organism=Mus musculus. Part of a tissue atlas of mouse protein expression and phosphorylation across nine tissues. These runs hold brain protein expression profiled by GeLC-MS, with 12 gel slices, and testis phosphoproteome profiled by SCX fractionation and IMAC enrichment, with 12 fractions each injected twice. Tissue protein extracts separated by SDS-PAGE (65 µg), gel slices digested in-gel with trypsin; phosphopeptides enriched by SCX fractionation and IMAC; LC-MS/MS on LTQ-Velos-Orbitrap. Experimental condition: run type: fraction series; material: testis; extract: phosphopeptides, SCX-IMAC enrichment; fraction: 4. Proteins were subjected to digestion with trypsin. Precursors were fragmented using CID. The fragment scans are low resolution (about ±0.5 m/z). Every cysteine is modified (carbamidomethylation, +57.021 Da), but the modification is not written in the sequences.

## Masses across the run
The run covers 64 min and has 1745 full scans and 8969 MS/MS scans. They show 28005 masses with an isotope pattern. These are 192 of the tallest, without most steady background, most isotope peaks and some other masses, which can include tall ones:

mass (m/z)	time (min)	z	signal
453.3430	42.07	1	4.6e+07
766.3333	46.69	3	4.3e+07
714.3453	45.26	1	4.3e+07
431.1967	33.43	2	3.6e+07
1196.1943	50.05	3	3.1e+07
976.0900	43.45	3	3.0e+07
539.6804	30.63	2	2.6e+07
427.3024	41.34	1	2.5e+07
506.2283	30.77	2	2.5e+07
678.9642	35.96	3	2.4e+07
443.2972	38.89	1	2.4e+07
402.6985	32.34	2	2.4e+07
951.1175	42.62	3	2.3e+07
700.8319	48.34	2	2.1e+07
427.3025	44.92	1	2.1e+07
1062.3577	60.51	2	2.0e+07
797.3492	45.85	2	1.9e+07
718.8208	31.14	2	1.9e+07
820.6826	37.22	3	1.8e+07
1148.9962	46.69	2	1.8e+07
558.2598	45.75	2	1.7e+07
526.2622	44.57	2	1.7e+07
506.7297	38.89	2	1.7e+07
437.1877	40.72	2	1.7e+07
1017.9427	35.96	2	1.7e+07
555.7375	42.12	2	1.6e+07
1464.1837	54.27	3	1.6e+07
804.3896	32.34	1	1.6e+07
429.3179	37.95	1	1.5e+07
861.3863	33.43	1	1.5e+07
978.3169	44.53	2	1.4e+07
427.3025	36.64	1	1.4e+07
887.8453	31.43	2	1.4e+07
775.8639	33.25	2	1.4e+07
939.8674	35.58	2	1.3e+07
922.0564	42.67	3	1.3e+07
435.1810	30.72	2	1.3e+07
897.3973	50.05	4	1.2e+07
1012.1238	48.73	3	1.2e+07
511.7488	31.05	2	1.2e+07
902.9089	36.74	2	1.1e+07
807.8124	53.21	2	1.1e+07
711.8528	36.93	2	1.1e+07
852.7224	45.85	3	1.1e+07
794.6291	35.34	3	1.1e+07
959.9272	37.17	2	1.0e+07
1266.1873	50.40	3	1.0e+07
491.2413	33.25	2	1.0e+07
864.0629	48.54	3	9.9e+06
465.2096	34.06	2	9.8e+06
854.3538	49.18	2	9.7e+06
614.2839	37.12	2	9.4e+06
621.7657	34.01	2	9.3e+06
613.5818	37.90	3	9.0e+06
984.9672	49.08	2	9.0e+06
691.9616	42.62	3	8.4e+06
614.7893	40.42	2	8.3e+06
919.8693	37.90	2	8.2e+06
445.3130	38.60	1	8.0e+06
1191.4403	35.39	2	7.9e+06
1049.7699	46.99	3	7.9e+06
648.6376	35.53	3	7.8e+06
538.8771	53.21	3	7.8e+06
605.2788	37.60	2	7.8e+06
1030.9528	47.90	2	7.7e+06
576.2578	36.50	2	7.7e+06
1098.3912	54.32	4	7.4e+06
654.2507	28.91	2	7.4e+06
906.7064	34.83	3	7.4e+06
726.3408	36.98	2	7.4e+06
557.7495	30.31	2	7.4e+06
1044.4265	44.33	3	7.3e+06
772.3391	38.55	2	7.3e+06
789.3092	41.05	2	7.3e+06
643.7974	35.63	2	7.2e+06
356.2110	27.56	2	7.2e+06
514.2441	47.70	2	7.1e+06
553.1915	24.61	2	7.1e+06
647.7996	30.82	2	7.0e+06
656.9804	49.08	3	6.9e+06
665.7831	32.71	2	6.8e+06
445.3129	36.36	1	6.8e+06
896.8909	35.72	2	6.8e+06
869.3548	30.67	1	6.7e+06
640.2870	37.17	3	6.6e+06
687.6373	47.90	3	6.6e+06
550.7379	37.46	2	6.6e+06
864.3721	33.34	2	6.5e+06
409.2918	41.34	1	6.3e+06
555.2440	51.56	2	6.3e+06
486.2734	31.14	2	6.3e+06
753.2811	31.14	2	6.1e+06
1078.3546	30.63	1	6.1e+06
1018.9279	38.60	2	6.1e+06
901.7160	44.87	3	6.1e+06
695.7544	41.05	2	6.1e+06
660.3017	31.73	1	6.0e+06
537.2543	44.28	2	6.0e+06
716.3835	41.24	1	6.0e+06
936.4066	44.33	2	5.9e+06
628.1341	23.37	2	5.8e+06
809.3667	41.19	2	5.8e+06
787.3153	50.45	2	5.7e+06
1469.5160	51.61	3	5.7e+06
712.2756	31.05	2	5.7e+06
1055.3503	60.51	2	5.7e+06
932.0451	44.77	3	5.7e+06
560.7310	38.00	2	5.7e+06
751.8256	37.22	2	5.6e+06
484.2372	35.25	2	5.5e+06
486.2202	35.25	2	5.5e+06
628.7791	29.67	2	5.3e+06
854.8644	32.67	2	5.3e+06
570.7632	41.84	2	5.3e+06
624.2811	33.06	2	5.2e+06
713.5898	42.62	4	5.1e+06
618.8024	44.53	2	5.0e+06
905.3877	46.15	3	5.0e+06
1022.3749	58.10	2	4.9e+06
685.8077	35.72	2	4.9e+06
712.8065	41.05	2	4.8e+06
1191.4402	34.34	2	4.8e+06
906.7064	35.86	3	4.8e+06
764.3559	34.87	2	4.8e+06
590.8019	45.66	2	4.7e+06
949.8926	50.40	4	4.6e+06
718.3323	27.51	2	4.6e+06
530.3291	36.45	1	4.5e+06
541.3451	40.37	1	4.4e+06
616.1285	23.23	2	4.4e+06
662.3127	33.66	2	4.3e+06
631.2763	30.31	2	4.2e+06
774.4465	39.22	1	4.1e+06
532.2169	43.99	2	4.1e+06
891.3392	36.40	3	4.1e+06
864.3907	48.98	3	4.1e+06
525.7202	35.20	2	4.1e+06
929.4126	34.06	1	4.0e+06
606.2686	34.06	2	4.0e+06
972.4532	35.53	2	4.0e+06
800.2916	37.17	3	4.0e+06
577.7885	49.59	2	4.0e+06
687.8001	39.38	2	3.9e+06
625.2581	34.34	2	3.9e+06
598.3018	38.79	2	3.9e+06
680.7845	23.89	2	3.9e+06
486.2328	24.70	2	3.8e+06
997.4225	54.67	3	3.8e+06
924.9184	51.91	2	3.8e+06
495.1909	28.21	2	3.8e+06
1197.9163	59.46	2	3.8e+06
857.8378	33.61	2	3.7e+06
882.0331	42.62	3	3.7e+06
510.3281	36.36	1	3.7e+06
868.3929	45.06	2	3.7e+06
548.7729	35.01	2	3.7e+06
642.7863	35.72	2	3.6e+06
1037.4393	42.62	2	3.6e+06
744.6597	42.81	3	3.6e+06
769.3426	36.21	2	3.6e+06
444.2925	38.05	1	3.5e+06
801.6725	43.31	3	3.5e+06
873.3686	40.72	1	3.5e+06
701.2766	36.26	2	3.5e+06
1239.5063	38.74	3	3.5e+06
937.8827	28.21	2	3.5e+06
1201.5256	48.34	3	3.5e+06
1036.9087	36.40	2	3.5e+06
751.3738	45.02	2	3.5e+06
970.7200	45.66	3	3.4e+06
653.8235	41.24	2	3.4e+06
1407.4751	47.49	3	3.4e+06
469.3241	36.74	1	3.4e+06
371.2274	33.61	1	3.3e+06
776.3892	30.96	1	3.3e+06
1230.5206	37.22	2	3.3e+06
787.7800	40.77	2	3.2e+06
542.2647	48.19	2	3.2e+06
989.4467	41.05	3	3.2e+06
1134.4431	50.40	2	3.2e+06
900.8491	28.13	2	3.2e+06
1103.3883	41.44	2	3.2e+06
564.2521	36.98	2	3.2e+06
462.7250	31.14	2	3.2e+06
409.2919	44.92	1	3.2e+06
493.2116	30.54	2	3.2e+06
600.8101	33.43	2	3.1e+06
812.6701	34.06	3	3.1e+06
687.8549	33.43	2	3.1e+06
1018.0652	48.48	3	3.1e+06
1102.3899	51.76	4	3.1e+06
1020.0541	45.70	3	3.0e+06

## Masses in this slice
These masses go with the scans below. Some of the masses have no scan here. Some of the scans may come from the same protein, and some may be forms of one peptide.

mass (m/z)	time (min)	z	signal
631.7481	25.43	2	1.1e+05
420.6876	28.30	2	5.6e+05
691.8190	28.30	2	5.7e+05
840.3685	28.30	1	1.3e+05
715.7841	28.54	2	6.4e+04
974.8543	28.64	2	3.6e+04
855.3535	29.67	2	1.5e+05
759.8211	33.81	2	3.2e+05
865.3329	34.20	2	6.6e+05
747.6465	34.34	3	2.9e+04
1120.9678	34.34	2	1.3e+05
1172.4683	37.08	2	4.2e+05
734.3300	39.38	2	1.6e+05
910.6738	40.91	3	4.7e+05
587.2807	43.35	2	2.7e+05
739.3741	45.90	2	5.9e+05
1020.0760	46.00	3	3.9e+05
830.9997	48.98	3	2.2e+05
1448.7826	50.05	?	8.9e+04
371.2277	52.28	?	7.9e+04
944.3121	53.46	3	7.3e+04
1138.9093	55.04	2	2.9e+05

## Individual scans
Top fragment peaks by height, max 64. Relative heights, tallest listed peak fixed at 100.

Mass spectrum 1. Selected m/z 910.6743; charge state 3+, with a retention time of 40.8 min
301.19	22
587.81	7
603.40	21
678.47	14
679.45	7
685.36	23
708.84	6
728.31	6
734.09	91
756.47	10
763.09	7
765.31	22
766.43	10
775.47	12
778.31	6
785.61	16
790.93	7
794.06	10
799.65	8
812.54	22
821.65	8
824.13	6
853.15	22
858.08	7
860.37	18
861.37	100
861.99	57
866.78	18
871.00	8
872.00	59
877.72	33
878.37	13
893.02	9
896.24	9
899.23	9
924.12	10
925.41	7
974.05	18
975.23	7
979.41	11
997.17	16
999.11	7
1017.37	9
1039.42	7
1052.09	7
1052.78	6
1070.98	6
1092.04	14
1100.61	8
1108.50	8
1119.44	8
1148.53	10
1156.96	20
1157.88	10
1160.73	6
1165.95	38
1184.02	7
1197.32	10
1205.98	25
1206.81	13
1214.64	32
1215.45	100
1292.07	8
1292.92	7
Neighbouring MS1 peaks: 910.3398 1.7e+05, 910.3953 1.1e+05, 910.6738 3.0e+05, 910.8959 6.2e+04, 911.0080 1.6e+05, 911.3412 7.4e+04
Peak assignments: {"1165.95": "b20-H3PO4^2+", "877.72": "prec-H3PO4^3+", "1214.64": "b21-H3PO4^2+", "1205.98": "b20-H2O^2+", "301.19": "y3", "765.31": "y7", "866.78": "b14^2+", "974.05": "b16-H2O^2+", "785.61": "b13^2+", "678.47": "y6", "878.37": "y8-H2O", "775.47": "y14-H3PO4^2+", "979.41": "y9-H2O", "766.43": "y7 M+1", "1017.37": "b17-H2O^2+", "896.24": "y8", "1292.07": "b22^2+", "679.45": "y6 M+1", "1160.73": "y10"}
Proposed sequence: LDSS[Phospho]EMDHSENEDYTMSS[Phospho]PLPGK via the M+1 peak [long shot]; alternatively LDS[Phospho]SEMDHSENEDYTMSS[Phospho]PLPGK via the M+1 peak [long shot]; alternatively LDSS[Phospho]EMDHSENEDYTMS[Phospho]SPLPGK via the M+1 peak [long shot]; alternatively LDS[Phospho]SEMDHSENEDYTMS[Phospho]SPLPGK via the M+1 peak [long shot]
Too few site-determining ions to place the modification firmly.
From: Sister chromatid cohesion protein PDS5 homolog B (Pds5b, Q4VA53), if the peptide is right

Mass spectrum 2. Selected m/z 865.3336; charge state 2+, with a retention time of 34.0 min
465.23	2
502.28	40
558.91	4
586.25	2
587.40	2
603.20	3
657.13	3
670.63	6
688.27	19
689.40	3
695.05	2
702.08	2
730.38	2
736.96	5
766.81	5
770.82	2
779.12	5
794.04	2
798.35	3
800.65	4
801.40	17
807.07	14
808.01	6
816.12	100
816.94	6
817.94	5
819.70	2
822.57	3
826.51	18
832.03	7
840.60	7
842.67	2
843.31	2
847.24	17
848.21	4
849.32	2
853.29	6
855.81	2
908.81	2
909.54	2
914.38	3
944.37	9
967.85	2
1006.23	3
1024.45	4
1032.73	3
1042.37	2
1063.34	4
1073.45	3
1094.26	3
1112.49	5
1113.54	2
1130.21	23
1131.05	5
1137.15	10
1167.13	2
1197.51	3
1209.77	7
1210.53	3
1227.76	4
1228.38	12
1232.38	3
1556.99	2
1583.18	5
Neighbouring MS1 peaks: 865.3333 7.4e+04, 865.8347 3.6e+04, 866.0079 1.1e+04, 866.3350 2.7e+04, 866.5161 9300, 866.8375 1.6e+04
Peak assignments: {"502.28": "y4", "1130.21": "b10-H3PO4", "688.27": "y5", "1228.38": "b10", "944.37": "y7 or b9-H3PO4", "1131.05": "b10-H3PO4 M+1", "657.13": "b6", "798.35": "y6-H2O", "1073.45": "y8", "689.40": "y5 M+1", "914.38": "b8", "730.38": "y12-H3PO4^2+", "1042.37": "b9"}
Proposed sequence: TAS[Phospho]DSDEQQWPEEK [toss-up]; alternatively TASDS[Phospho]DEQQWPEEK [toss-up]
Too few site-determining ions to place the modification firmly.
From: Sister chromatid cohesion protein PDS5 homolog B (Pds5b, Q4VA53)

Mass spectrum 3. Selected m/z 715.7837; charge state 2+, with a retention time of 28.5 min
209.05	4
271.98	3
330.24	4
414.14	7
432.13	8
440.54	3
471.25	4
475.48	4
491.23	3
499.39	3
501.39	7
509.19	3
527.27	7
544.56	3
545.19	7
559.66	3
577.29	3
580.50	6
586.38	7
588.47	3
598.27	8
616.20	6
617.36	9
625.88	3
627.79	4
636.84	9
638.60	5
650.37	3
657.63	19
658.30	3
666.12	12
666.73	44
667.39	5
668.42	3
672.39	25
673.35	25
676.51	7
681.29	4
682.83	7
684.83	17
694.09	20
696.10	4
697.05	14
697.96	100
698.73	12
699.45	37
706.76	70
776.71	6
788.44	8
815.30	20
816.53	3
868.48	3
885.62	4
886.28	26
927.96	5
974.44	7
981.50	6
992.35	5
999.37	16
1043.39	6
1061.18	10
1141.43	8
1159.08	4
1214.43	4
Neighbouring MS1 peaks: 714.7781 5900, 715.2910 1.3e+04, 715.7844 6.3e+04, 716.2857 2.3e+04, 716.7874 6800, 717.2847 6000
Peak assignments: {"706.76": "prec-H2O^2+", "666.73": "prec-H3PO4^2+", "699.45": "b8-H2O", "886.28": "y7", "815.30": "y6", "999.37": "y8", "697.05": "y5-NH3", "1061.18": "b11-H3PO4", "636.84": "y11^2+", "432.13": "b5", "598.27": "b7-H2O", "1141.43": "b11-H2O", "788.44": "y7-H3PO4", "414.14": "b5-H2O", "586.38": "y10^2+", "974.44": "b10-H2O", "527.27": "b6-H2O", "545.19": "b6", "981.50": "y8-H2O", "992.35": "b10", "696.10": "y5-H2O", "271.98": "y2"}
Proposed sequence: TGTGDIATCDS[Phospho]PR [very likely]
From: Rho guanine nucleotide exchange factor 12 (Arhgef12, Q8R4H2)

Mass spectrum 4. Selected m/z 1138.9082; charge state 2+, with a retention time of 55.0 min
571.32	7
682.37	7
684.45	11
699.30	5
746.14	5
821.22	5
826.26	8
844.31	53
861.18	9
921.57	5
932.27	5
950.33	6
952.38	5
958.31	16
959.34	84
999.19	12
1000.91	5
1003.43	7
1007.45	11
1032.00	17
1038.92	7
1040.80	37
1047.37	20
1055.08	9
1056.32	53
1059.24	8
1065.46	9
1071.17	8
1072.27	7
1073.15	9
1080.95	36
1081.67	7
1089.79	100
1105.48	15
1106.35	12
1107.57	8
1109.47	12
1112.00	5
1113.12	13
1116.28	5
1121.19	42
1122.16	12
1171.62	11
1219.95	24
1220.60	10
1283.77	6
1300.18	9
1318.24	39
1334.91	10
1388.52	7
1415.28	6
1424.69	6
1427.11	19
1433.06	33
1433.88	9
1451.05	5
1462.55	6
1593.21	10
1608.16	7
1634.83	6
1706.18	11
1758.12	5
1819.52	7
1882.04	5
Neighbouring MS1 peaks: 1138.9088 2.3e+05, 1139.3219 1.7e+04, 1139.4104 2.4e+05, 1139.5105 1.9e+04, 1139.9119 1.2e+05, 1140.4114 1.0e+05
Peak assignments: {"1089.79": "prec-H3PO4^2+", "959.34": "b9", "1056.32": "b10", "844.31": "b8", "1318.24": "y10", "1433.06": "y11", "999.19": "b17^2+", "684.45": "b7", "1007.45": "b18-H3PO4^2+", "1171.62": "b11", "1706.18": "y13", "1593.21": "y12", "1300.18": "y10-H2O", "1433.88": "y11 M+1", "861.18": "y7-H3PO4", "826.26": "b8-H2O", "571.32": "b6", "1819.52": "y14", "1415.28": "y11-H2O", "950.33": "b17-H3PO4^2+", "746.14": "y6-H3PO4"}
Proposed sequence: KGGTNLLCDPDFDS[Phospho]S[Phospho]DDNF [near certain]
From: Interactor of HORMAD1 protein 1 (Iho1, Q6PDM4)

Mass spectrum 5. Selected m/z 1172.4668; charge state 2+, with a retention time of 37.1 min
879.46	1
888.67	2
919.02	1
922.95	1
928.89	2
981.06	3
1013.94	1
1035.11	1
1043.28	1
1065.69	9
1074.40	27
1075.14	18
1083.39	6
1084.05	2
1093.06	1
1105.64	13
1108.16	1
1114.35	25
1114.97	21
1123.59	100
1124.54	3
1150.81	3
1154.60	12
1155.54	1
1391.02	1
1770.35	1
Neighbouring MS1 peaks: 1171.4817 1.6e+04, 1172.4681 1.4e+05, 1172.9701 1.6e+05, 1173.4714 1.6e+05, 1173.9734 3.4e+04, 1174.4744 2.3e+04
Peak assignments: none
Proposed sequence: unknown

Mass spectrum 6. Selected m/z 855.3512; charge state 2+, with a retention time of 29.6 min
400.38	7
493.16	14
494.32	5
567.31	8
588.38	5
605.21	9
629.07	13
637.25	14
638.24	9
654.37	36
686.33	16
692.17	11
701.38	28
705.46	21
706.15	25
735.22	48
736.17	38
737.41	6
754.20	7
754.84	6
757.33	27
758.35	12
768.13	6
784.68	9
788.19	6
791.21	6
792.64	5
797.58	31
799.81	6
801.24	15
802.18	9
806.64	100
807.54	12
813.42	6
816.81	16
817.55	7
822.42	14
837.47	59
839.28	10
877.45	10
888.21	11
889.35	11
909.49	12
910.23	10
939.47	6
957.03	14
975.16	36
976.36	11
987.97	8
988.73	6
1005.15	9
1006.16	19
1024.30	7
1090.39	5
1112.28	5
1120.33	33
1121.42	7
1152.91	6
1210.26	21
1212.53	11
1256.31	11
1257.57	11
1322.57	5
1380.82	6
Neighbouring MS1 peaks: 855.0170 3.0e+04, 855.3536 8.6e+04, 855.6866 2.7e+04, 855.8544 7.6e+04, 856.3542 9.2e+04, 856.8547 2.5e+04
Peak assignments: {"806.64": "prec-H3PO4^2+", "735.22": "y6", "975.16": "b10", "1210.26": "y11", "686.33": "b7", "801.24": "b8", "822.42": "y7", "637.25": "y6-H3PO4", "909.49": "y8", "888.21": "b9", "1212.53": "b13-H3PO4", "976.36": "b10 M+1", "802.18": "b8 M+1", "567.31": "y4", "1024.30": "y9", "400.38": "y3", "754.20": "y14-H2O^2+", "1112.28": "y11-H3PO4"}
Proposed sequence: ALDAEGEDSSPAS[Phospho]PQR [near certain]
From: Zinc finger and SCAN domain containing 18 (Zscan18, E9PUD6)

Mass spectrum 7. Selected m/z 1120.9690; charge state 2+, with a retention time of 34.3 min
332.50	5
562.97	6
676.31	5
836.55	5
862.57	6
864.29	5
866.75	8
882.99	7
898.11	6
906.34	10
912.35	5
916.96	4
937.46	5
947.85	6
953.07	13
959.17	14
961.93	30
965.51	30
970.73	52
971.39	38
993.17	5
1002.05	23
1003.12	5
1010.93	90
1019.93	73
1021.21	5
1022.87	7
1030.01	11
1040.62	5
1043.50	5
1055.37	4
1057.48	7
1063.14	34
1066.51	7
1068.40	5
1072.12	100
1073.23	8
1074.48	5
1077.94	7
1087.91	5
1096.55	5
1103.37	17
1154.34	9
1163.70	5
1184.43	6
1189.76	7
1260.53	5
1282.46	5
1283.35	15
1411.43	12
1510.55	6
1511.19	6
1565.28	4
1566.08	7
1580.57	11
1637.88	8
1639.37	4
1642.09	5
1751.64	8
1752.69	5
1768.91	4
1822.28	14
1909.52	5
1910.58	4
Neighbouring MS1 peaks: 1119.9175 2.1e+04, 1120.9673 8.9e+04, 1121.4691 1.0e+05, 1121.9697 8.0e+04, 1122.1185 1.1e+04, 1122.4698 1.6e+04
Peak assignments: {"1072.12": "prec-H3PO4^2+", "1010.93": "b19-H2O^2+", "1019.93": "b19^2+ or b20-H3PO4^2+", "971.39": "b19-H3PO4^2+", "1283.35": "b12", "959.17": "b9 or y10-H3PO4", "1411.43": "y13", "1580.57": "y16-H3PO4", "906.34": "b18-H3PO4^2+", "1154.34": "y11", "1751.64": "b16", "562.97": "b5", "1510.55": "y14", "1909.52": "b18", "1752.69": "b16 M+1", "1282.46": "y12", "676.31": "y7", "1910.58": "b18 M+1"}
Proposed sequence: VSDCTPAVEKPVS[Phospho]DADASEPS [very likely]; alternatively VSDCTPAVEKPVSDADAS[Phospho]EPS [long shot]
Too few site-determining ions to place the modification firmly.
From: Golgi reassembly-stacking protein 2 (Gorasp2, Q99JX3)

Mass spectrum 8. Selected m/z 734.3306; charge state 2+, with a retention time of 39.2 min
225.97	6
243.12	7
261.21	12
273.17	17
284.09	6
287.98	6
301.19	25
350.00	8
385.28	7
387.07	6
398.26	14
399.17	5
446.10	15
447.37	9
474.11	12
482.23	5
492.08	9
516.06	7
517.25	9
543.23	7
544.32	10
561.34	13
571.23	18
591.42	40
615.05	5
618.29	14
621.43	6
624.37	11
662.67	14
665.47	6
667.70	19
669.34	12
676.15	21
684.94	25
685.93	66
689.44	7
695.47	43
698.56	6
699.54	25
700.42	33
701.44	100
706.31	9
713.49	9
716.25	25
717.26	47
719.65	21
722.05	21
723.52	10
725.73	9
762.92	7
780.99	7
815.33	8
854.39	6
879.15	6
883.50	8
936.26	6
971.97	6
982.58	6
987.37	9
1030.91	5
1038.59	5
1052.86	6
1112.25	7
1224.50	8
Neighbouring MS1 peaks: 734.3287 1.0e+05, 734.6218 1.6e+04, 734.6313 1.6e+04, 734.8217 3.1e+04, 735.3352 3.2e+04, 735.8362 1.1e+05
Peak assignments: {"716.25": "y7", "544.32": "y5", "665.47": "b5", "482.23": "y9^2+", "1038.59": "b9"}
Proposed sequence: PLT[Phospho]ICSTANGPEK [long shot]; alternatively Y[Phospho]GDM[Oxidation]RKEIGFR [long shot]
More than one sequence is compatible with the scan.

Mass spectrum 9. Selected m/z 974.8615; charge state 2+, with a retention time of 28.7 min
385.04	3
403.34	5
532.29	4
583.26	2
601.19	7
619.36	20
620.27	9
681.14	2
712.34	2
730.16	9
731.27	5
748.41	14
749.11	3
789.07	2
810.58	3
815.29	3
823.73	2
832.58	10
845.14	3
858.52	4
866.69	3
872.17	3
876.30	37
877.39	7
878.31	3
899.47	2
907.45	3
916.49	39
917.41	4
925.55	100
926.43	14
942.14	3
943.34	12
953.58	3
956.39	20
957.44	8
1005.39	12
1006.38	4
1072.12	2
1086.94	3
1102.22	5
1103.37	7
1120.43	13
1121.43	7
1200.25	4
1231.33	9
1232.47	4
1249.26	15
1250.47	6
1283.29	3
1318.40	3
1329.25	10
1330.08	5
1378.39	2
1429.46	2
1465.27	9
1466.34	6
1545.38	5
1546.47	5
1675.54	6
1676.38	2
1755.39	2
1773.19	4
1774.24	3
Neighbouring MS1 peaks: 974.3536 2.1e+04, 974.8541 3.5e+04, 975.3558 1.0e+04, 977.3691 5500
Peak assignments: {"925.55": "prec-H3PO4^2+", "876.30": "y7", "619.36": "y5", "1249.26": "y10", "748.41": "y6", "1120.43": "y9", "943.34": "b8", "1005.39": "y8", "832.58": "y14-H3PO4^2+", "1329.25": "b11", "1231.33": "b11-H3PO4", "730.16": "b7-H3PO4", "1465.27": "y12", "620.27": "y5 M+1", "877.39": "y7 M+1", "1121.43": "y9 M+1", "1103.37": "y9-NH3", "1466.34": "y12 M+1", "1675.54": "b15-H3PO4", "1546.47": "b13 M+1", "1545.38": "b13", "403.34": "y3", "1330.08": "b11 M+1", "1006.38": "y8 M+1", "532.29": "y4", "1200.25": "b10", "385.04": "b4-H3PO4", "1318.40": "b12-H3PO4", "845.14": "b8-H3PO4", "1676.38": "b15-H3PO4 M+1", "1072.12": "b9", "1755.39": "b15-H2O", "1378.39": "y11", "681.14": "b6-H2O"}
Proposed sequence: ADS[Phospho]ESEEDEQESEEVR via the M+1 peak [likely]; alternatively ADSES[Phospho]EEDEQESEEVR via the M+1 peak [long shot]
Too few site-determining ions to place the modification firmly.
From: Splicing factor C9orf78 homolog (Q3TQI7)

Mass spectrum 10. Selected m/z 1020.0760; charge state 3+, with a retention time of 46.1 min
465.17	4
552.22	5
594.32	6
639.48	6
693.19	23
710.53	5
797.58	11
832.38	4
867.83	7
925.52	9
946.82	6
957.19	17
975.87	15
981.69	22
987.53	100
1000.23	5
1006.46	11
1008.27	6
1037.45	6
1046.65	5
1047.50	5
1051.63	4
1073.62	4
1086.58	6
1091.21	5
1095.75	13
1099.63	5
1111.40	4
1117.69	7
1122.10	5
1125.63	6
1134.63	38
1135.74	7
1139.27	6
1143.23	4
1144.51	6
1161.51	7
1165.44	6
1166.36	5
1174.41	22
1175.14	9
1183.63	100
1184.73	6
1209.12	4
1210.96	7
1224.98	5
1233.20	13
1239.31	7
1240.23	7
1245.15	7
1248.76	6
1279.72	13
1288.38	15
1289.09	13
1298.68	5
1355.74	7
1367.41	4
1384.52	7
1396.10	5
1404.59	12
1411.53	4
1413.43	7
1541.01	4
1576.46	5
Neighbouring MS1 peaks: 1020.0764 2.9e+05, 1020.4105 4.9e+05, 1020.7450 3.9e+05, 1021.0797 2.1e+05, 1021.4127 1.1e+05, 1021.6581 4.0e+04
Peak assignments: {"987.53": "prec-H3PO4^3+", "1183.63": "y22^2+", "1134.63": "y22-H3PO4^2+ or y21^2+", "693.19": "b6", "1174.41": "b23^2+ or y22-H2O^2+", "957.19": "y18-H3PO4^2+", "1288.38": "b25-H3PO4^2+ or y24-H2O^2+", "1233.20": "y23^2+", "1404.59": "y26^2+", "1006.46": "y18^2+", "925.52": "b18^2+", "867.83": "b17^2+", "1355.74": "y26-H3PO4^2+", "1384.52": "y13-H3PO4", "1248.76": "y24-H3PO4^2+", "1037.45": "y8", "594.32": "b5", "552.22": "y4", "1099.63": "y20^2+", "465.17": "b4", "1111.40": "y10-H3PO4", "1411.53": "y12"}
Proposed sequence: YSDVEVPASVTGHSFASDGDS[Phospho]GTCS[Phospho]PLR [likely]; alternatively YSDVEVPASVTGHSFASDGDSGT[Phospho]CS[Phospho]PLR [long shot]
Too few site-determining ions to place the modification firmly.
From: Alpha-adducin (Add1, Q9QYC0)

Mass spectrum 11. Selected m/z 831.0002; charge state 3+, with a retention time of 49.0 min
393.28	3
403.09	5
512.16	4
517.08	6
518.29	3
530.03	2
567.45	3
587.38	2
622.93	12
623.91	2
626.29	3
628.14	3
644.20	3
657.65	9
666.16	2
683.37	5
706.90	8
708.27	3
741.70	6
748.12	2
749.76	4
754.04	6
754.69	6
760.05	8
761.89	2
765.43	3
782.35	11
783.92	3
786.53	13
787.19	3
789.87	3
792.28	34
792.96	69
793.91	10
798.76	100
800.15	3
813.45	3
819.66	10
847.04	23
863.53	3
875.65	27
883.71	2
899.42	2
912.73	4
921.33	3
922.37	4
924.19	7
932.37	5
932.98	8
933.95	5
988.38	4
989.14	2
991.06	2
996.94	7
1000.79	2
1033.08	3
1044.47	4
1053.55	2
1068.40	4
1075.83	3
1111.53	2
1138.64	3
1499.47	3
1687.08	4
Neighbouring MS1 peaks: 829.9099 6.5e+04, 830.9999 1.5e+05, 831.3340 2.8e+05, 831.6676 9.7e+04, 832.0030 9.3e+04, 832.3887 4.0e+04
Peak assignments: {"798.76": "prec-H3PO4^3+", "875.65": "y16^2+", "847.04": "y15^2+", "786.53": "y7-H2O or b14^2+", "622.93": "y11^2+", "782.35": "b7-NH3", "657.65": "y12-H3PO4^2+", "996.94": "y18^2+", "932.37": "y17^2+", "1044.47": "b20-H3PO4^2+", "922.37": "b16^2+", "393.28": "y3", "628.14": "b5", "644.20": "b6-H3PO4", "883.71": "y17-H3PO4^2+", "530.03": "b5-H3PO4", "1000.79": "b19-H3PO4^2+"}
Proposed sequence: S[Phospho]SDEENGPPSS[Phospho]PDLDRIAASMR [long shot]; alternatively SS[Phospho]DEENGPPSS[Phospho]PDLDRIAASMR [long shot]; alternatively SS[Phospho]DEENGPPS[Phospho]SPDLDRIAASMR [long shot]; alternatively S[Phospho]SDEENGPPS[Phospho]SPDLDRIAASMR [long shot]
Too few site-determining ions to place the modification firmly.
From: Proline-rich AKT1 substrate 1 (Akt1s1, Q9D1F4)

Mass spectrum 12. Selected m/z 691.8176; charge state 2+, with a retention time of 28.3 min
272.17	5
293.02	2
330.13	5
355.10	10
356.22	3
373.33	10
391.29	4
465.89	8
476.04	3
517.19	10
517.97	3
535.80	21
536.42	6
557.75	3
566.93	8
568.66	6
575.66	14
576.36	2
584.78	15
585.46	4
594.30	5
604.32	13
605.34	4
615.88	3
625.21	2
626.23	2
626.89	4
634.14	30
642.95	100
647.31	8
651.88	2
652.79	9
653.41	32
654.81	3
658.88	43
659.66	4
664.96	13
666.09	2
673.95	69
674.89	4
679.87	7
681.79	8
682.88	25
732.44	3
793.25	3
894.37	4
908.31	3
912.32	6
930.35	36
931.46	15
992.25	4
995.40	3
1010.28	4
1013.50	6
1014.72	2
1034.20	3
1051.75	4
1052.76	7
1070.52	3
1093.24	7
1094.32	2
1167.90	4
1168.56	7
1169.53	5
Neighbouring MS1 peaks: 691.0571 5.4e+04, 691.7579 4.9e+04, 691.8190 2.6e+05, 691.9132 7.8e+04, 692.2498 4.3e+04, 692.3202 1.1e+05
Peak assignments: {"642.95": "prec-H3PO4^2+", "930.35": "y9", "682.88": "prec-H2O^2+", "535.80": "y11-H3PO4^2+", "584.78": "y11^2+", "931.46": "y9 M+1", "604.32": "y6", "373.33": "y3", "355.10": "b4-H3PO4 or y3-H2O", "517.19": "y5", "1168.56": "y11", "1169.53": "y11 M+1", "605.34": "y6 M+1", "732.44": "y7", "1070.52": "y11-H3PO4"}
Proposed sequence: TLGT[Phospho]PTQSGSTPR [near certain]
From: Nucleoporin NUP35 (Nup35, Q8R4R6)

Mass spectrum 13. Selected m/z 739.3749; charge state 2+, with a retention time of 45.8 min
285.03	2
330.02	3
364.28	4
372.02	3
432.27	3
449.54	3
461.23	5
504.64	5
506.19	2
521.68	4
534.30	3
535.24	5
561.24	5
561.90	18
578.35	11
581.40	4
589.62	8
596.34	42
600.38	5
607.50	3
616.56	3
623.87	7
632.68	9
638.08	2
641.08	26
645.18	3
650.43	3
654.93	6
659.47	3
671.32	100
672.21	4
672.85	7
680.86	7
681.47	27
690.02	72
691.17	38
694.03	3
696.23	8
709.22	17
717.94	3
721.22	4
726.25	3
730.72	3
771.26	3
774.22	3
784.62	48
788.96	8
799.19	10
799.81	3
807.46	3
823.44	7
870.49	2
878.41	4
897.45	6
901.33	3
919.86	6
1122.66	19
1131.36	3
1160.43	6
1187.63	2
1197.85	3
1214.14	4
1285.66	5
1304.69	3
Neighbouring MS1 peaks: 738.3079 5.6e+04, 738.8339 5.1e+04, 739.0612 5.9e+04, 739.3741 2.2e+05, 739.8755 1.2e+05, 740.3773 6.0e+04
Peak assignments: {"671.32": "y6", "690.02": "prec-H3PO4^2+", "784.62": "y7", "596.34": "b6-H3PO4 or y11-H3PO4^2+", "1122.66": "y10", "561.90": "y10^2+", "709.22": "b7-H3PO4", "897.45": "y8", "1285.66": "b12-H2O", "461.23": "y4", "672.21": "y6 M+1", "807.46": "b7"}
Proposed sequence: TSS[Phospho]PQLLPLSQAR [toss-up]; alternatively T[Phospho]SSPQLLPLSQAR [long shot]; alternatively TS[Phospho]SPQLLPLSQAR [long shot]
Too few site-determining ions to place the modification firmly.
From: Cell cycle checkpoint control protein RAD9B (Rad9b, Q6WBX7), if the peptide is right

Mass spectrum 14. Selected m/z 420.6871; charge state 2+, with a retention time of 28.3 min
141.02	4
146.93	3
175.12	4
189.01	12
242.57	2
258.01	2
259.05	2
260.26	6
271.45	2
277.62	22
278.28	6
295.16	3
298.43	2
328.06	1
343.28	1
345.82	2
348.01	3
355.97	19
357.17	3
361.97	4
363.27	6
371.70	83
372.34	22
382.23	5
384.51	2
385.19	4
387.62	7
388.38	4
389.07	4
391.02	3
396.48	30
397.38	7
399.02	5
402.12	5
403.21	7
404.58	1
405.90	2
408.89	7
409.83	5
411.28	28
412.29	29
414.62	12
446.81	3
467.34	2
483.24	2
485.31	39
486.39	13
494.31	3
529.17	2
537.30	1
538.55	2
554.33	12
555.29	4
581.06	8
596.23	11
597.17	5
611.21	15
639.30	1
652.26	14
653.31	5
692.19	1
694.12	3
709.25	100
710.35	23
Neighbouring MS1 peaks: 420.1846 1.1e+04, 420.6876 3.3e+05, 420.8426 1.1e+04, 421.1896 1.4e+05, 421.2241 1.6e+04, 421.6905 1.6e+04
Peak assignments: {"709.25": "y6", "371.70": "prec-H3PO4^2+", "485.31": "y4", "710.35": "y6 M+1", "277.62": "y5-H3PO4^2+", "355.97": "b3", "611.21": "y6-H3PO4", "652.26": "y5", "486.39": "y4 M+1", "189.01": "b2", "554.33": "y5-H3PO4", "596.23": "b6-H3PO4", "581.06": "b5", "260.26": "y2", "653.31": "y5 M+1", "597.17": "b6-H3PO4 M+1", "555.29": "y5-H3PO4 M+1", "694.12": "b6", "357.17": "b3 M+1", "258.01": "b3-H3PO4", "483.24": "b5-H3PO4"}
Proposed sequence: MGS[Phospho]PQLK [near certain]
From: Centrosomal protein of 68 kDa (Cep68, Q8C0D9)

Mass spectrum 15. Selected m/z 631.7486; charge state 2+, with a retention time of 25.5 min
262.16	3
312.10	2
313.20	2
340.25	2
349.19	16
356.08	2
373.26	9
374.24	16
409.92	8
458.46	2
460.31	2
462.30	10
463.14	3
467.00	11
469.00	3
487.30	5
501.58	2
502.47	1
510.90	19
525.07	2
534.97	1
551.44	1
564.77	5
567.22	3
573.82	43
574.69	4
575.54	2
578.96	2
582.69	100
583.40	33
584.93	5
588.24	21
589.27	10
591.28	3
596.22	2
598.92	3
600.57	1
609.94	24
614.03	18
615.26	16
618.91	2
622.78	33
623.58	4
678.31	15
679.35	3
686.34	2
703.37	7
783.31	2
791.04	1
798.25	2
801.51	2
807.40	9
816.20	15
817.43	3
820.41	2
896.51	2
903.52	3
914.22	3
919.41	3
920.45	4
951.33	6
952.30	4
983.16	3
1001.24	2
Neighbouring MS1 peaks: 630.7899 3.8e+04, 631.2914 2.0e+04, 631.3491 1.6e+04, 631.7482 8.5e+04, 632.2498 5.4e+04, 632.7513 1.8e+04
Peak assignments: {"582.69": "prec-H3PO4^2+", "622.78": "prec-H2O^2+", "588.24": "y11^2+", "510.90": "y10-H3PO4^2+", "349.19": "y3", "816.20": "b9-H3PO4", "678.31": "y6", "462.30": "y4", "807.40": "y7", "703.37": "b8-H3PO4", "487.30": "b6-H3PO4", "679.35": "y6 M+1", "567.22": "b6-H2O", "591.28": "y5", "914.22": "b9", "262.16": "y2", "463.14": "y4 M+1", "783.31": "b8-H2O", "312.10": "b3"}
Proposed sequence: SGS[Phospho]GSESELSSR [very likely]; alternatively S[Phospho]GSGSESELSSR [long shot]
Too few site-determining ions to place the modification firmly.
From: Segment polarity protein dishevelled homolog DVL-2 (Dvl2, Q60838)

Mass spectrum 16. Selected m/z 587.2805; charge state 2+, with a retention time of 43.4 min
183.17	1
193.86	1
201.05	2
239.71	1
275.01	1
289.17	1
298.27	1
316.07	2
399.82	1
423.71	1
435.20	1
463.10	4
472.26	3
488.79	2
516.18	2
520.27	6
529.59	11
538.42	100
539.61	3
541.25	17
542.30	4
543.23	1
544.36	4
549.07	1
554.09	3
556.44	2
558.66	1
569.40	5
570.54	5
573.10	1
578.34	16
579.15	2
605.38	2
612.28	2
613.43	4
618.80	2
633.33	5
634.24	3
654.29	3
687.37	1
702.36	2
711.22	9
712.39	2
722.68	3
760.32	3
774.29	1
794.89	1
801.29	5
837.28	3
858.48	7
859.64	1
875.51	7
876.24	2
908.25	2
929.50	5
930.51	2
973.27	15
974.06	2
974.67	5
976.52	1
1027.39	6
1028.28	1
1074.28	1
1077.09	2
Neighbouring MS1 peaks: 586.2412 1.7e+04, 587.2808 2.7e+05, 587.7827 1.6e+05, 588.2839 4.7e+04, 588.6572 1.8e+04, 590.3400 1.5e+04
Peak assignments: {"538.42": "prec-H3PO4^2+", "541.25": "y4", "578.34": "prec-H2O^2+", "973.27": "y8", "711.22": "y6", "858.48": "y7", "875.51": "y8-H3PO4", "520.27": "b5", "1027.39": "b9", "633.33": "b6", "929.50": "b9-H3PO4", "801.29": "b8-H3PO4", "463.10": "b4", "542.30": "y4 M+1", "613.43": "y6-H3PO4", "654.29": "y5", "760.32": "y7-H3PO4", "634.24": "b6 M+1", "702.36": "b7-H3PO4", "930.51": "b9-H3PO4 M+1", "316.07": "b3", "605.38": "a6", "712.39": "y6 M+1", "976.52": "y9-H3PO4", "1028.28": "b9 M+1", "859.64": "y7 M+1"}
Proposed sequence: VTDFGLS[Phospho]VQK [near certain]
From: Serine/threonine-protein kinase 33 (Stk33, Q924X7)

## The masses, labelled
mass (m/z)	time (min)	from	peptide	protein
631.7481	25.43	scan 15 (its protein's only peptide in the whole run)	SGS[Phospho]GSESELSSR (site uncertain)	Dvl2 (rests on one peptide)
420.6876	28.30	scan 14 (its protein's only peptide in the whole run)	MGS[Phospho]PQLK	Cep68 (rests on one peptide)
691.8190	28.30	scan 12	TLGT[Phospho]PTQSGSTPR	Nup35
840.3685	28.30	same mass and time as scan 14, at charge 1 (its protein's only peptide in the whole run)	MGS[Phospho]PQLK	Cep68 (rests on one peptide)
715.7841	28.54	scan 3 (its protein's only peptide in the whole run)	TGTGDIATCDS[Phospho]PR	Arhgef12 (rests on one peptide)
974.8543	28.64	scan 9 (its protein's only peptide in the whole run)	ADS[Phospho]ESEEDEQESEEVR via the M+1 peak (site uncertain)	Splicing factor C9orf78 homolog (Q3TQI7) (rests on one peptide)
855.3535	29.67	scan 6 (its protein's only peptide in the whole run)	ALDAEGEDSSPAS[Phospho]PQR	Zscan18 (rests on one peptide)
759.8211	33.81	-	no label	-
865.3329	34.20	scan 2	TAS[Phospho]DSDEQQWPEEK (site uncertain)	Pds5b
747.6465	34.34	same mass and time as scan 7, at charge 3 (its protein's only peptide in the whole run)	VSDCTPAVEKPVS[Phospho]DADASEPS (site uncertain)	Gorasp2 (rests on one peptide)
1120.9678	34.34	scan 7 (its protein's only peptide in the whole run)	VSDCTPAVEKPVS[Phospho]DADASEPS (site uncertain)	Gorasp2 (rests on one peptide)
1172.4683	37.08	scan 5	no label	-
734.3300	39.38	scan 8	PLT[Phospho]ICSTANGPEK (only a guess)	-
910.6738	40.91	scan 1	LDSS[Phospho]EMDHSENEDYTMSS[Phospho]PLPGK via the M+1 peak (only a guess)	Pds5b, if the peptide is right
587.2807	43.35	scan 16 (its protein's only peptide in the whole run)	VTDFGLS[Phospho]VQK	Stk33 (rests on one peptide)
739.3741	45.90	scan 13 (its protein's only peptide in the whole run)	TSS[Phospho]PQLLPLSQAR (only a guess)	Rad9b, if the peptide is right (rests on one peptide)
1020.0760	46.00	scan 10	YSDVEVPASVTGHSFASDGDS[Phospho]GTCS[Phospho]PLR (site uncertain)	Add1
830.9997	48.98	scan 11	S[Phospho]SDEENGPPSS[Phospho]PDLDRIAASMR (site uncertain)	Akt1s1
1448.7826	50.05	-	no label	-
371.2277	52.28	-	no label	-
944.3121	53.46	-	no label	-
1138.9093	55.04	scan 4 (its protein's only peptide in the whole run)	KGGTNLLCDPDFDS[Phospho]S[Phospho]DDNF	Iho1 (rests on one peptide)